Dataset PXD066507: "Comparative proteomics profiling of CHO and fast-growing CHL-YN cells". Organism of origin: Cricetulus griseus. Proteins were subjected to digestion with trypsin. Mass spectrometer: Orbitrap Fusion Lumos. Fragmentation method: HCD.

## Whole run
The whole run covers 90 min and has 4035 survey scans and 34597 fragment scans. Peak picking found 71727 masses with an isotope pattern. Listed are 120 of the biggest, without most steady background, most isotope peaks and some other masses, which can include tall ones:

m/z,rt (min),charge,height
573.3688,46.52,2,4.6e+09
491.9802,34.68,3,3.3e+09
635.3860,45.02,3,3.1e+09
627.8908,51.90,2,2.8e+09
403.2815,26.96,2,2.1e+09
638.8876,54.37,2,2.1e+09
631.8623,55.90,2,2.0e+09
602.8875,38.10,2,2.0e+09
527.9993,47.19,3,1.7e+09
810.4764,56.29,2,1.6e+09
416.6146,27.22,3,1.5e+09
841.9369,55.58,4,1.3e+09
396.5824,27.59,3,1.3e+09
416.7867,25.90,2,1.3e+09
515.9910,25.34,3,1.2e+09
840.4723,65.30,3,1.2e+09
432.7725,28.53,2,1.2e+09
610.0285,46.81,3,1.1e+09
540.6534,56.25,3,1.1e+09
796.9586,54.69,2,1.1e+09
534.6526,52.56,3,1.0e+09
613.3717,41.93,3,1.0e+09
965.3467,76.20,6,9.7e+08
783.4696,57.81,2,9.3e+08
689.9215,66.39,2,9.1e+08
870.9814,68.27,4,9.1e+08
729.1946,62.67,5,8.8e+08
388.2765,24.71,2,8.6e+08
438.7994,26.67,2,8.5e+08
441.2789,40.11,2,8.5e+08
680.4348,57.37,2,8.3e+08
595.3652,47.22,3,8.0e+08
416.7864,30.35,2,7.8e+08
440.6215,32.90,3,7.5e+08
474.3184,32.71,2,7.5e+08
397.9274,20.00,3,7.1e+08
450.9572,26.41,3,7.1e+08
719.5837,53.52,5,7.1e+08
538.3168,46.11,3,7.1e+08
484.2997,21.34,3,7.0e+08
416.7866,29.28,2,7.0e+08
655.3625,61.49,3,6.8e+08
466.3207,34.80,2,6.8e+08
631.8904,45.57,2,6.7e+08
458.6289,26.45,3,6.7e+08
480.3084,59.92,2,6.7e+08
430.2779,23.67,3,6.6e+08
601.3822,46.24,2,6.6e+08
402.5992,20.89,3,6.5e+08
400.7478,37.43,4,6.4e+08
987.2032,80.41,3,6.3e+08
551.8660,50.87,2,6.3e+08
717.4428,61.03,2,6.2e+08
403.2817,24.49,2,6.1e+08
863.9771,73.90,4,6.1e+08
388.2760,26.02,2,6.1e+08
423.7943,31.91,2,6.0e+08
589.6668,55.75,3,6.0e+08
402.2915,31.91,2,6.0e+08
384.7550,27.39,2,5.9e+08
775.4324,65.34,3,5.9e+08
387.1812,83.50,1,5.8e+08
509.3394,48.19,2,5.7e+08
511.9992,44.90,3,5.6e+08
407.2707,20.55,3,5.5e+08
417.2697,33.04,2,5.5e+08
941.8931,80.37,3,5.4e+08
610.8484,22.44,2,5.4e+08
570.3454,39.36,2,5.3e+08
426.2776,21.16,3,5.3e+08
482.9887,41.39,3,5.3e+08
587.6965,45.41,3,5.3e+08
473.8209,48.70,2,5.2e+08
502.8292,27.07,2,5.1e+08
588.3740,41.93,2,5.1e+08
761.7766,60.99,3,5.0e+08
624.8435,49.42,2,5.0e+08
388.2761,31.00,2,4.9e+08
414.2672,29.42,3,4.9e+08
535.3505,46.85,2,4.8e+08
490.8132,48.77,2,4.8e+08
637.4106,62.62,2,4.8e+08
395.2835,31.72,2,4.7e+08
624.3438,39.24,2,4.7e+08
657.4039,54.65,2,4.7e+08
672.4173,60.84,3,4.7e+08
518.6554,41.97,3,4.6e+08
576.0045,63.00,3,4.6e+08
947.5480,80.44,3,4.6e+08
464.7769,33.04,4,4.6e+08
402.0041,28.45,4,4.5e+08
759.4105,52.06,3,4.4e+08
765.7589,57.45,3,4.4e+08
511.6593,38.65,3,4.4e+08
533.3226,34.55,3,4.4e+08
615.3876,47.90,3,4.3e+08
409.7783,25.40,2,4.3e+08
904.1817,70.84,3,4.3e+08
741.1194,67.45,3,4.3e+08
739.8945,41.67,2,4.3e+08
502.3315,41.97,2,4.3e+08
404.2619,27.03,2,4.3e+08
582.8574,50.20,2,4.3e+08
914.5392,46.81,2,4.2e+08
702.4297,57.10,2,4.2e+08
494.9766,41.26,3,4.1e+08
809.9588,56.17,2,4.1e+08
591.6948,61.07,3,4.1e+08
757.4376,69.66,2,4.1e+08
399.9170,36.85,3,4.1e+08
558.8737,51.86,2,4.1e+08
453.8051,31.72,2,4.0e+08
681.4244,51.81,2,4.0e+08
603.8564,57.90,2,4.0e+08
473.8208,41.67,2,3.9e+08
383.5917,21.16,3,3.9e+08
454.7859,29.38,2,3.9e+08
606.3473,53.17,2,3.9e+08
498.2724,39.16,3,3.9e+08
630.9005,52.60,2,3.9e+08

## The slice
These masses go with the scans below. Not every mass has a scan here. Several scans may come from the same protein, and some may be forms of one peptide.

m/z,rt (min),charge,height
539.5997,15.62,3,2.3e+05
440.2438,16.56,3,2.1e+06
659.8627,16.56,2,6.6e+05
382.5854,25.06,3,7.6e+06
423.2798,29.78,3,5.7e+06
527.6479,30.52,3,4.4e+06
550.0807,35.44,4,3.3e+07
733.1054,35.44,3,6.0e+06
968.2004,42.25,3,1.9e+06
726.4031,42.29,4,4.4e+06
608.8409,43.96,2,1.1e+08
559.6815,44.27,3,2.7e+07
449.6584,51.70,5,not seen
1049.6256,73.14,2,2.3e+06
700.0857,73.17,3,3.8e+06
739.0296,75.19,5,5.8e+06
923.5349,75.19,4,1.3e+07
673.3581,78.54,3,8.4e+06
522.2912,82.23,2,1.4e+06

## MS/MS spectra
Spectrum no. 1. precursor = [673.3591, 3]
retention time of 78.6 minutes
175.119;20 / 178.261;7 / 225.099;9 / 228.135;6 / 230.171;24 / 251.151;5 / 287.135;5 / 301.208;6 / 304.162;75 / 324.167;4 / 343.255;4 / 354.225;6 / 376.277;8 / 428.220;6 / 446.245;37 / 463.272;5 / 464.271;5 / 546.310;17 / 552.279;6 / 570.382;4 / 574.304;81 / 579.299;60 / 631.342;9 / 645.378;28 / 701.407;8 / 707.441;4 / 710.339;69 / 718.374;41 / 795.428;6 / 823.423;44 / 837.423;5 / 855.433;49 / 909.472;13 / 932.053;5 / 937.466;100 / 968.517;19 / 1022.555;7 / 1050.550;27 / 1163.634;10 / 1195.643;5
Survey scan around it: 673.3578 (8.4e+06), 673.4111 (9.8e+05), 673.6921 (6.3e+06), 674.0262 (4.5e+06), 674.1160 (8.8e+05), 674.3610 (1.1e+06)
Rank 1: (tmt)-AYDMLNIIHSVIDER
Estimated confidence: 99%
Other candidates: -
What each peak is:
m/z 175.119: y1
m/z 225.099: int(HS)
m/z 228.135: int(LN)
m/z 230.171: whole tag
m/z 251.151: int(IH)
m/z 287.135: y2-NH3
m/z 301.208: b1
m/z 304.162: y2
m/z 324.167: int(HSV)
m/z 428.220: y7^2
m/z 464.271: b2
m/z 579.299: b3
m/z 631.342: y5
m/z 710.339: b4
m/z 718.374: y6
m/z 795.428: a5
m/z 823.423: b5
m/z 837.423: y7-H2O
m/z 855.433: y7
m/z 909.472: a6
m/z 937.466: b6
m/z 968.517: y8
m/z 1022.555: a7
m/z 1050.550: b7
m/z 1163.634: b8
m/z 1195.643: y10

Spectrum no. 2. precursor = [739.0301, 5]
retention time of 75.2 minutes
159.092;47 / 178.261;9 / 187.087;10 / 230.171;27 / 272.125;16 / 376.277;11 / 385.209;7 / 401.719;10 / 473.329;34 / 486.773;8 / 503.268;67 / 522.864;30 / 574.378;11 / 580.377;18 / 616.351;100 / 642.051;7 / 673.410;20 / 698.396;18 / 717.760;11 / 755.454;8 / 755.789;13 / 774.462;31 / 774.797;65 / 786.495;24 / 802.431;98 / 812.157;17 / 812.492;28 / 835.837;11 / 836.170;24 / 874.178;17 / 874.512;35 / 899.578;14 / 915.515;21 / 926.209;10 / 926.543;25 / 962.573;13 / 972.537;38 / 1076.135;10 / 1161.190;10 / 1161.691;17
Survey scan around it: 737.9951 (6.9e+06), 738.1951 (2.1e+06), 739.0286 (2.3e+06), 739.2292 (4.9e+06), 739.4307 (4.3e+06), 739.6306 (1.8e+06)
Rank 1: (tmt)-GTDLWLGVDALGLNIYEK(tmt)DDK(tmt)LTPK(tmt)
Estimated confidence: 99%
Other candidates: -
What each peak is:
m/z 159.092: Imm-W
m/z 230.171: whole tag
m/z 272.125: int(GVD)
m/z 376.277: y1
m/z 385.209: int(LGVD)
m/z 473.329: y2
m/z 503.268: b3
m/z 522.864: y5^2
m/z 574.378: y3
m/z 580.377: y6^2
m/z 616.351: b4
m/z 642.051: y10^3
m/z 717.760: y12^3
m/z 755.454: y13^3
m/z 755.789: y13^3+i
m/z 774.462: y14^3
m/z 774.797: y14^3+i
m/z 802.431: b5
m/z 812.157: y15^3
m/z 812.492: y15^3+i
m/z 835.837: y16^3
m/z 836.170: y16^3+i
m/z 874.178: y17^3
m/z 874.512: y17^3+i
m/z 915.515: b6
m/z 926.209: y19^3
m/z 926.543: y19^3+i
m/z 962.573: y10^2
m/z 972.537: b7
m/z 1076.135: y12^2
m/z 1161.190: y14^2
m/z 1161.691: y14^2+i

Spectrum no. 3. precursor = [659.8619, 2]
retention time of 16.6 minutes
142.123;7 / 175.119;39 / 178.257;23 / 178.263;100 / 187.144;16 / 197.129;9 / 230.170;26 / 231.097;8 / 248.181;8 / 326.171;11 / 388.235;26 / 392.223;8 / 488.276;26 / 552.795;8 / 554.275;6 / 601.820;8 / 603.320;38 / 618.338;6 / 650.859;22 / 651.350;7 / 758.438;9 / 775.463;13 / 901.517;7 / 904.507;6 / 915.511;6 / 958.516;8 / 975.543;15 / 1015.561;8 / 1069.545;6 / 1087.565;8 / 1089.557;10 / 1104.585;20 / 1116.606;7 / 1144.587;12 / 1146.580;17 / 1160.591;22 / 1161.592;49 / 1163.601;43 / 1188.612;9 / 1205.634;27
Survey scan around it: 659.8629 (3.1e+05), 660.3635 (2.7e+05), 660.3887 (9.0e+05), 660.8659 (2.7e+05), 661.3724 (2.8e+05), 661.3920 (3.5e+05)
Rank 1: ITEAEK(tmt)NER
Estimated confidence: 99%
Other candidates: -
What each peak is:
m/z 175.119: y1
m/z 187.144: a2
m/z 197.129: b2-H2O
m/z 230.170: whole tag
m/z 231.097: int(TE)
m/z 326.171: b3-H2O
m/z 388.235: y4^2
m/z 488.276: y6^2
m/z 552.795: y7^2
m/z 603.320: y8^2
m/z 650.859: precursor-H2O^2
m/z 651.350: precursor-NH3^2
m/z 758.438: y4-NH3
m/z 775.463: y4
m/z 901.517: b6
m/z 904.507: y5
m/z 958.516: y6-NH3
m/z 975.543: y6
m/z 1015.561: b7
m/z 1087.565: y7-NH3
m/z 1104.585: y7
m/z 1188.612: y8-NH3
m/z 1205.634: y8

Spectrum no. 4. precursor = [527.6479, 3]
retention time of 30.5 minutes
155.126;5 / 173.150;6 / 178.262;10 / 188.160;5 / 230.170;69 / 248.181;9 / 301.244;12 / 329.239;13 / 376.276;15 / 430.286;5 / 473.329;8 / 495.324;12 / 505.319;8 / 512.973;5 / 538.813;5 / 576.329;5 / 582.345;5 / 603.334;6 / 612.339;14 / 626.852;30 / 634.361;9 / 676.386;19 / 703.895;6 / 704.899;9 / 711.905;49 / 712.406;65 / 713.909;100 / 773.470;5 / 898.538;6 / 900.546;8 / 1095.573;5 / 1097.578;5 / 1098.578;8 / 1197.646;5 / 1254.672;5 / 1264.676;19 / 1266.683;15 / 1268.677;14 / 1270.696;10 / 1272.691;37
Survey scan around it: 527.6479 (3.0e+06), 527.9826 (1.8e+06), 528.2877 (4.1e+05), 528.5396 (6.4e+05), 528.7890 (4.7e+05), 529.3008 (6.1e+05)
Rank 1: (tmt)-VTC(cam)K(tmt)EEK(tmt)
Estimated confidence: 99%
Other candidates: -
What each peak is:
m/z 230.170: whole tag
m/z 301.244: a1
m/z 329.239: b1
m/z 376.276: y1
m/z 430.286: b2
m/z 505.319: y2
m/z 538.813: b5^2
m/z 576.329: y5^2
m/z 603.334: b6^2
m/z 626.852: y6^2
m/z 634.361: y3

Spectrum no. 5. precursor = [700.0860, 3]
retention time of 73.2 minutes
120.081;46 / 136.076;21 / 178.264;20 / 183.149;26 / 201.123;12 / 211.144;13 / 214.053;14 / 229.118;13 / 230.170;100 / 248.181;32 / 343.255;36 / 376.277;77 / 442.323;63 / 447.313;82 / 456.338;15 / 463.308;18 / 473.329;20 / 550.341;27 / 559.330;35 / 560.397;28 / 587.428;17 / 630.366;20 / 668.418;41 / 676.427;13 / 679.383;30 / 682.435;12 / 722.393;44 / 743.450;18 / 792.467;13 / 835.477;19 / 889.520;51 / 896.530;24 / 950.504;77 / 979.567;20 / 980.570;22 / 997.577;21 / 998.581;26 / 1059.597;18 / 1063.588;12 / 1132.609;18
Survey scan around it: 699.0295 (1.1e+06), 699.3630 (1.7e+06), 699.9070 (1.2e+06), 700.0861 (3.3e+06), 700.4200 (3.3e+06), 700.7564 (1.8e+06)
Rank 1: (tmt)-LVPELDTIVPLESSK(tmt)
Estimated confidence: 99%
Other candidates: -
What each peak is:
m/z 230.170: whole tag
m/z 343.255: b1
m/z 376.277: y1
m/z 442.323: b2
m/z 463.308: y2
m/z 550.341: y3
m/z 668.418: b4
m/z 679.383: y4
m/z 792.467: y5
m/z 889.520: y6
m/z 896.530: b6
m/z 979.567: b7-H2O
m/z 980.570: b7-H2O+i
m/z 997.577: b7
Probably co-isolated: (tmt)-SLEYLDLSFNQIAK(tmt), charge 3, m/z 700.40; its peaks: y2 447.313, b3 559.330, y3 560.397, b4 722.393, b5 835.477, b6 950.504, b7 1063.588

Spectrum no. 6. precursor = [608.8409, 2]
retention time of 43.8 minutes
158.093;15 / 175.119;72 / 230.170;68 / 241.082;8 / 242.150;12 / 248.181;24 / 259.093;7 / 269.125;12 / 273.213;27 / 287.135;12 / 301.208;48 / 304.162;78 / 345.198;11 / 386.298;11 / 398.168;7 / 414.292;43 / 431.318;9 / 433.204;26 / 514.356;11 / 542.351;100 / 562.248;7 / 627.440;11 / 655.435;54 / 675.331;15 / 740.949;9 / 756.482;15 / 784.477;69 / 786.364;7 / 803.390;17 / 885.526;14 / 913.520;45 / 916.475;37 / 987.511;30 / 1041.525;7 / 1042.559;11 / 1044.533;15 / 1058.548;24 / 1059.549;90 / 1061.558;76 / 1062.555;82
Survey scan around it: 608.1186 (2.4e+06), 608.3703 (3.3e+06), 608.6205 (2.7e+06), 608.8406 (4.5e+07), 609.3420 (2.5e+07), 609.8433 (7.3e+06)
Rank 1: (tmt)-ALQLEEER
Estimated confidence: 99%
Other candidates: -
What each peak is:
m/z 158.093: y1-NH3
m/z 175.119: y1
m/z 230.170: whole tag
m/z 241.082: int(EE-H2O)
m/z 242.150: int(LQ)
m/z 259.093: int(EE)
m/z 273.213: a1
m/z 287.135: y2-NH3
m/z 301.208: b1
m/z 304.162: y2
m/z 386.298: a2
m/z 414.292: b2
m/z 433.204: y3
m/z 514.356: a3
m/z 542.351: b3
m/z 562.248: y4
m/z 627.440: a4
m/z 655.435: b4
m/z 675.331: y5
m/z 756.482: a5
m/z 784.477: b5
m/z 786.364: y6-NH3
m/z 803.390: y6
m/z 885.526: a6
m/z 913.520: b6
m/z 916.475: y7
m/z 1042.559: b7

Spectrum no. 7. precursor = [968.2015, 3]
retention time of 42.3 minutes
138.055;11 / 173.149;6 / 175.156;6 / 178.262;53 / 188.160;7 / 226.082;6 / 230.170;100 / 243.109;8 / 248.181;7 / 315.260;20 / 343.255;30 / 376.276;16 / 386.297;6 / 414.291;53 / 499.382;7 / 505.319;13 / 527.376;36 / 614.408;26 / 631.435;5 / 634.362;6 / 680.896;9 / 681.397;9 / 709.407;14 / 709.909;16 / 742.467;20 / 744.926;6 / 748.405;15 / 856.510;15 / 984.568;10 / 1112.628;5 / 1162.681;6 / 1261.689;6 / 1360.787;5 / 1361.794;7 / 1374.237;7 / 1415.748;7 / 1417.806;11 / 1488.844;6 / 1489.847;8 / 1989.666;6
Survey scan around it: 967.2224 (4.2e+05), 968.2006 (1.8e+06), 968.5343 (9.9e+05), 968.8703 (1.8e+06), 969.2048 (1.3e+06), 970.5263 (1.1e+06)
Rank 1: (tmt)-LALSQNQQSSGAAGPTGK(tmt)NEEK(tmt)
Estimated confidence: 99%
Other candidates: -
What each peak is:
m/z 230.170: whole tag
m/z 243.109: int(QN)
m/z 315.260: a1
m/z 343.255: b1
m/z 376.276: y1
m/z 386.297: a2
m/z 414.291: b2
m/z 499.382: a3
m/z 505.319: y2
m/z 527.376: b3
m/z 614.408: b4
m/z 634.362: y3
m/z 680.896: y8^2
m/z 681.397: y8^2+i
m/z 709.407: y9^2
m/z 709.909: y9^2+i
m/z 742.467: b5
m/z 744.926: y10^2
m/z 748.405: y4
m/z 856.510: b6
m/z 984.568: b7
m/z 1112.628: b8
m/z 1162.681: y6
m/z 1360.787: y8
m/z 1361.794: y8+i
m/z 1417.806: y9
m/z 1488.844: y10
m/z 1489.847: y10+i

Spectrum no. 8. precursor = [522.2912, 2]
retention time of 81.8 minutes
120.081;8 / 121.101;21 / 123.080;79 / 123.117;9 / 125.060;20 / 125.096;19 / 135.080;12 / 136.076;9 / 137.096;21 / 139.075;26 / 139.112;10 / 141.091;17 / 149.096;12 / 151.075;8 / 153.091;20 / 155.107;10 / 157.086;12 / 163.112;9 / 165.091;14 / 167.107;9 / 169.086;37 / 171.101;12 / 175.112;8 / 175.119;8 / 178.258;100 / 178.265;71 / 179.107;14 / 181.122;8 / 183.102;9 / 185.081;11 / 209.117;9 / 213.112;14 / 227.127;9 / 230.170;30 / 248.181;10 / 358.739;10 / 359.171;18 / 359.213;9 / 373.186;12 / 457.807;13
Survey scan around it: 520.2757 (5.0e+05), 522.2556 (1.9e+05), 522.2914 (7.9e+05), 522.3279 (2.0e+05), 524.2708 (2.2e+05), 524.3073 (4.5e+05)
Rank 1: unknown

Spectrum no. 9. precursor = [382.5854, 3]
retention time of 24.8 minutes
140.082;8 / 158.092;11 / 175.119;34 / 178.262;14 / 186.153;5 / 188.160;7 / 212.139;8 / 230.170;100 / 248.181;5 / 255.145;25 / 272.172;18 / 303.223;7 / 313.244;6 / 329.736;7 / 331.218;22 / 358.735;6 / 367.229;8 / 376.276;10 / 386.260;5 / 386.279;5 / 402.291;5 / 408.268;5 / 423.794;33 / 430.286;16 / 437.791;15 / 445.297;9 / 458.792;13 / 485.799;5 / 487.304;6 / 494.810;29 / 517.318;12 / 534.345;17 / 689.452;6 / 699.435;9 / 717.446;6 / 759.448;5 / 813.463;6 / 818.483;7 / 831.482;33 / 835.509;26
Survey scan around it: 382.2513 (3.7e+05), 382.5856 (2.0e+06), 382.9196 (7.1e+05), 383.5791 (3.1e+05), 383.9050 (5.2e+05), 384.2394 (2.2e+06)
Rank 1: unknown

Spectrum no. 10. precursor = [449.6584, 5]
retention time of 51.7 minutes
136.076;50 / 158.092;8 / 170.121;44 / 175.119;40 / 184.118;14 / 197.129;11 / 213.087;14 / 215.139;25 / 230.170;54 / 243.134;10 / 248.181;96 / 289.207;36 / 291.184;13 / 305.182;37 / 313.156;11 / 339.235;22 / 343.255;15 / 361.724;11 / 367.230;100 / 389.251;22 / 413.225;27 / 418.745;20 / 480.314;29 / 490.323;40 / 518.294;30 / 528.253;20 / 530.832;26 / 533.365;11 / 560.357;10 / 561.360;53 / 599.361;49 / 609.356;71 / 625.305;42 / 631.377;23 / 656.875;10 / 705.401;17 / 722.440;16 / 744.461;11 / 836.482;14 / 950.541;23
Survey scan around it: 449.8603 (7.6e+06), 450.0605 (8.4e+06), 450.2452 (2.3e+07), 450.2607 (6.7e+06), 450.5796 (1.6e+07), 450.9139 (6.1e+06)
Rank 1: unassigned

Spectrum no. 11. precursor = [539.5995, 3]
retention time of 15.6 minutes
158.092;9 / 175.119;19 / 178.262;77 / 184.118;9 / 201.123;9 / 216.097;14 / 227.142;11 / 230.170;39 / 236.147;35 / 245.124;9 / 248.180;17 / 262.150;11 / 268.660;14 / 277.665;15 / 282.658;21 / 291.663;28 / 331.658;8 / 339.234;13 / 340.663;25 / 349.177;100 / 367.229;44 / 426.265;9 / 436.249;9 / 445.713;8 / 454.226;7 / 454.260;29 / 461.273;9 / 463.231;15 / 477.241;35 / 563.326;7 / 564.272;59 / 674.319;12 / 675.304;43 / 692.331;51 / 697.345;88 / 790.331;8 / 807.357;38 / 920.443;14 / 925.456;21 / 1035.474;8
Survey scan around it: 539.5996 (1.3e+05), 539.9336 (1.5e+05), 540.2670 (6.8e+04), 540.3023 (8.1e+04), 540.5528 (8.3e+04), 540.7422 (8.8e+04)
Rank 1: (tmt)-HSQDLDQSSQSR
Estimated confidence: 99%
Other candidates: -
What each peak is:
m/z 158.092: y1-NH3
m/z 175.119: y1
m/z 184.118: b1^2
m/z 216.097: int(SQ)
m/z 230.170: whole tag
m/z 245.124: y2-NH3
m/z 262.150: y2
m/z 282.658: b3-H2O^2
m/z 291.663: b3^2
m/z 339.234: a1
m/z 340.663: b4-NH3^2
m/z 349.177: b4^2
m/z 367.229: b1
m/z 426.265: a2
m/z 436.249: b2-H2O
m/z 454.226: b6-H2O^2
m/z 454.260: b2
m/z 463.231: b6^2
m/z 477.241: y4
m/z 564.272: y5
m/z 674.319: y6-H2O
m/z 675.304: y6-NH3
m/z 692.331: y6
m/z 697.345: b4
m/z 790.331: y7-NH3
m/z 807.357: y7
m/z 920.443: y8
m/z 925.456: b6
m/z 1035.474: y9

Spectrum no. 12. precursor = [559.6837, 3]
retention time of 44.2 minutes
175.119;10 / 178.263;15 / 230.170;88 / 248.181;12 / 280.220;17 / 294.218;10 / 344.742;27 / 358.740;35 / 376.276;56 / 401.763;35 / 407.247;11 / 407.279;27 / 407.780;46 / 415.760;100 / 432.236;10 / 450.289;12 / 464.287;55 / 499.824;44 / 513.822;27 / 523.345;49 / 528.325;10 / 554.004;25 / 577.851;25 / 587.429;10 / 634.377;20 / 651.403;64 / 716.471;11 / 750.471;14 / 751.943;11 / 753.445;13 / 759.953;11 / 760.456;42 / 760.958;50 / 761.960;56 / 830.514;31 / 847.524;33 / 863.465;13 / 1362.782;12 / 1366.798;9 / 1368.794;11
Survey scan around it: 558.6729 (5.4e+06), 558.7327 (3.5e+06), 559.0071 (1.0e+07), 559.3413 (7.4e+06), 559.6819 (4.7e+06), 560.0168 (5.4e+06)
Rank 1: (tmt)-K(tmt)ENPVQFK(tmt)
Estimated confidence: 99%
Other candidates: -
What each peak is:
m/z 230.170: whole tag
m/z 294.218: b1^2
m/z 358.740: b2^2
m/z 376.276: y1
m/z 407.247: b3-NH3^2
m/z 415.760: b3^2
m/z 464.287: b4^2
m/z 513.822: b5^2
m/z 523.345: y2
m/z 554.004: precursor-NH3^3
m/z 577.851: b6^2
m/z 587.429: b1
m/z 634.377: y3-NH3
m/z 651.403: y3
m/z 716.471: b2
m/z 750.471: y4
m/z 830.514: b3
m/z 847.524: y5

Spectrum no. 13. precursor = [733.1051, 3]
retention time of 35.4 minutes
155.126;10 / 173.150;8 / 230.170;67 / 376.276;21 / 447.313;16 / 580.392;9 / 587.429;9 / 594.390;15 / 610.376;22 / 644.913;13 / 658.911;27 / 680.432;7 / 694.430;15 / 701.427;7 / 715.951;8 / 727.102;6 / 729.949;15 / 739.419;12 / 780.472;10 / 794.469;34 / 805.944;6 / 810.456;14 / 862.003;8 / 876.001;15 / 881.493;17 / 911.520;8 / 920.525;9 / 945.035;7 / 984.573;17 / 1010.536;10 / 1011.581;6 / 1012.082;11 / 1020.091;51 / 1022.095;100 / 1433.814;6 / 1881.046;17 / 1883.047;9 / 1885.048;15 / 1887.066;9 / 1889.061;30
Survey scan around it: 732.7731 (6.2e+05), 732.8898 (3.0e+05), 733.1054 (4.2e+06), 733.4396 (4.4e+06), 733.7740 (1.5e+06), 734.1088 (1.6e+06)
Rank 1: (tmt)-K(tmt)NK(tmt)EEAAEYAK(tmt)
Estimated confidence: 99%
Other candidates: -
What each peak is:
m/z 230.170: whole tag
m/z 376.276: y1
m/z 447.313: y2
m/z 587.429: b1
m/z 594.390: b4^2
m/z 610.376: y3
m/z 658.911: b5^2
m/z 694.430: b6^2
m/z 727.102: precursor-H2O^3
m/z 729.949: b7^2
m/z 739.419: y4
m/z 794.469: b8^2
m/z 805.944: y10^2
m/z 810.456: y5
m/z 876.001: b9^2
m/z 881.493: y6
m/z 911.520: b10^2
m/z 1010.536: y7

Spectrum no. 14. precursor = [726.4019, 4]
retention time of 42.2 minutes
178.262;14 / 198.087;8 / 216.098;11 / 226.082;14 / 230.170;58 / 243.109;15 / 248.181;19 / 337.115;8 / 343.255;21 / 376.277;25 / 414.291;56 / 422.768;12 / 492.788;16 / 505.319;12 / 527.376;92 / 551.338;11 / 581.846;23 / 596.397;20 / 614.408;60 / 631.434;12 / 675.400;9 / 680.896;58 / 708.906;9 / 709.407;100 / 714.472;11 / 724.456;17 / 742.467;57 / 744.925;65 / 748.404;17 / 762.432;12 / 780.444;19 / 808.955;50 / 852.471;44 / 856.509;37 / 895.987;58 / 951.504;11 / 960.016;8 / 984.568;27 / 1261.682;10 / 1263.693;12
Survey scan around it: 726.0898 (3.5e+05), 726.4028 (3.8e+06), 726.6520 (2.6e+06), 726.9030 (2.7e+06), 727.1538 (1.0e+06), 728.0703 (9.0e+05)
The same neutral mass as scan 7, in a different charge state and at about the same time. Shared peaks include that scan's b6, b7, y1, y2, y4, y8^2, y9^2 and y10^2.
Rank 1: (tmt)-LALSQNQQSSGAAGPTGK(tmt)NEEK(tmt)
Estimated confidence: 99%
Other candidates: -
What each peak is:
m/z 198.087: int(SQ-H2O)
m/z 216.098: int(SQ)
m/z 230.170: whole tag
m/z 243.109: int(QN)
m/z 343.255: b1
m/z 376.277: y1
m/z 414.291: b2
m/z 505.319: y2
m/z 527.376: b3
m/z 581.846: y6^2
m/z 596.397: b4-H2O
m/z 614.408: b4
m/z 680.896: y8^2
m/z 709.407: y9^2
m/z 714.472: a5
m/z 724.456: b5-H2O
m/z 742.467: b5
m/z 744.925: y10^2
m/z 748.404: y4
m/z 780.444: y11^2
m/z 808.955: y12^2
m/z 852.471: y13^2
m/z 856.509: b6
m/z 895.987: y14^2
m/z 951.504: y15-NH3^2
m/z 960.016: y15^2
m/z 984.568: b7

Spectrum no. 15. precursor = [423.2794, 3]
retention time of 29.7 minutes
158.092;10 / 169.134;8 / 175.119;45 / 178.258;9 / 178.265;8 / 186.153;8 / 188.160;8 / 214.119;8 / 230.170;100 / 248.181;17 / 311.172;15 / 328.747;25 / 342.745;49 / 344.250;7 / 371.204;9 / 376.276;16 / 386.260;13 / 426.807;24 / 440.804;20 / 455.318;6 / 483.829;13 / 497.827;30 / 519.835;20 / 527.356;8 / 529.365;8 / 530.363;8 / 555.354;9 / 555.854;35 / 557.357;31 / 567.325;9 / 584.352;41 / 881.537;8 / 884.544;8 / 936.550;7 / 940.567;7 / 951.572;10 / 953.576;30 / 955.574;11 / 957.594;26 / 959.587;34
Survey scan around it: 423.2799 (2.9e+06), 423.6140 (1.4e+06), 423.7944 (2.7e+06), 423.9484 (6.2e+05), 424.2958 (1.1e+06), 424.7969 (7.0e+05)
Rank 1: (tmt)-PK(tmt)PVNVR
Estimated confidence: 99%
Other candidates: -
What each peak is:
m/z 158.092: y1-NH3
m/z 175.119: y1
m/z 230.170: whole tag
m/z 311.172: int(PVN)
m/z 342.745: b2^2
m/z 371.204: y3-NH3
m/z 440.804: b4^2
m/z 497.827: b5^2
m/z 567.325: y5-NH3
m/z 584.352: y5

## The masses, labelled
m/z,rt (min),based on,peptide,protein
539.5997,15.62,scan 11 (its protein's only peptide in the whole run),(tmt)-HSQDLDQSSQSR,B3glct (rests on one peptide)
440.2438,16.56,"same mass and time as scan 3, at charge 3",ITEAEK(tmt)NER,Ezr
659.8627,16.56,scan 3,ITEAEK(tmt)NER,Ezr
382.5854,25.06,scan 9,unassigned,-
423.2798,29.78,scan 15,(tmt)-PK(tmt)PVNVR,Ezr
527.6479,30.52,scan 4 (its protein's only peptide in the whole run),(tmt)-VTC(cam)K(tmt)EEK(tmt),Msh2 (rests on one peptide)
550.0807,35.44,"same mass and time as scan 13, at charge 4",(tmt)-K(tmt)NK(tmt)EEAAEYAK(tmt),Rps6
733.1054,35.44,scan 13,(tmt)-K(tmt)NK(tmt)EEAAEYAK(tmt),Rps6
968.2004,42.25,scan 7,(tmt)-LALSQNQQSSGAAGPTGK(tmt)NEEK(tmt),Luc7-like protein (A0A061I0C4)
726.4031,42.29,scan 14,(tmt)-LALSQNQQSSGAAGPTGK(tmt)NEEK(tmt),Luc7-like protein (A0A061I0C4)
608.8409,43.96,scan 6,(tmt)-ALQLEEER,Ezr
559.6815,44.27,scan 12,(tmt)-K(tmt)ENPVQFK(tmt),Ezr
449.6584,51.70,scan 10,unassigned,-
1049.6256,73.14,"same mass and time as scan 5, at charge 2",(tmt)-LVPELDTIVPLESSK(tmt),Pccb
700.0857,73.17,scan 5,(tmt)-LVPELDTIVPLESSK(tmt),Pccb
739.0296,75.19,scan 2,(tmt)-GTDLWLGVDALGLNIYEK(tmt)DDK(tmt)LTPK(tmt),Ezr
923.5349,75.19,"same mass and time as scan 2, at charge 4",(tmt)-GTDLWLGVDALGLNIYEK(tmt)DDK(tmt)LTPK(tmt),Ezr
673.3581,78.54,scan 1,(tmt)-AYDMLNIIHSVIDER,Pccb
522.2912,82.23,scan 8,unassigned,-

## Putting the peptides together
- Scans 1 and 5: 2 peptides of Propionyl-CoA carboxylase beta chain, mitochondrial (Pccb, A0A8C2LTG5). These scans cover residues 298-327 of its 539 residues.
- Scans 2, 3, 6, 12 and 15: 5 peptides of Ezrin (Ezr, G3HWC3). These scans cover residues 2-8, 72-79, 213-237, 372-379 and 518-526 of its 586 residues.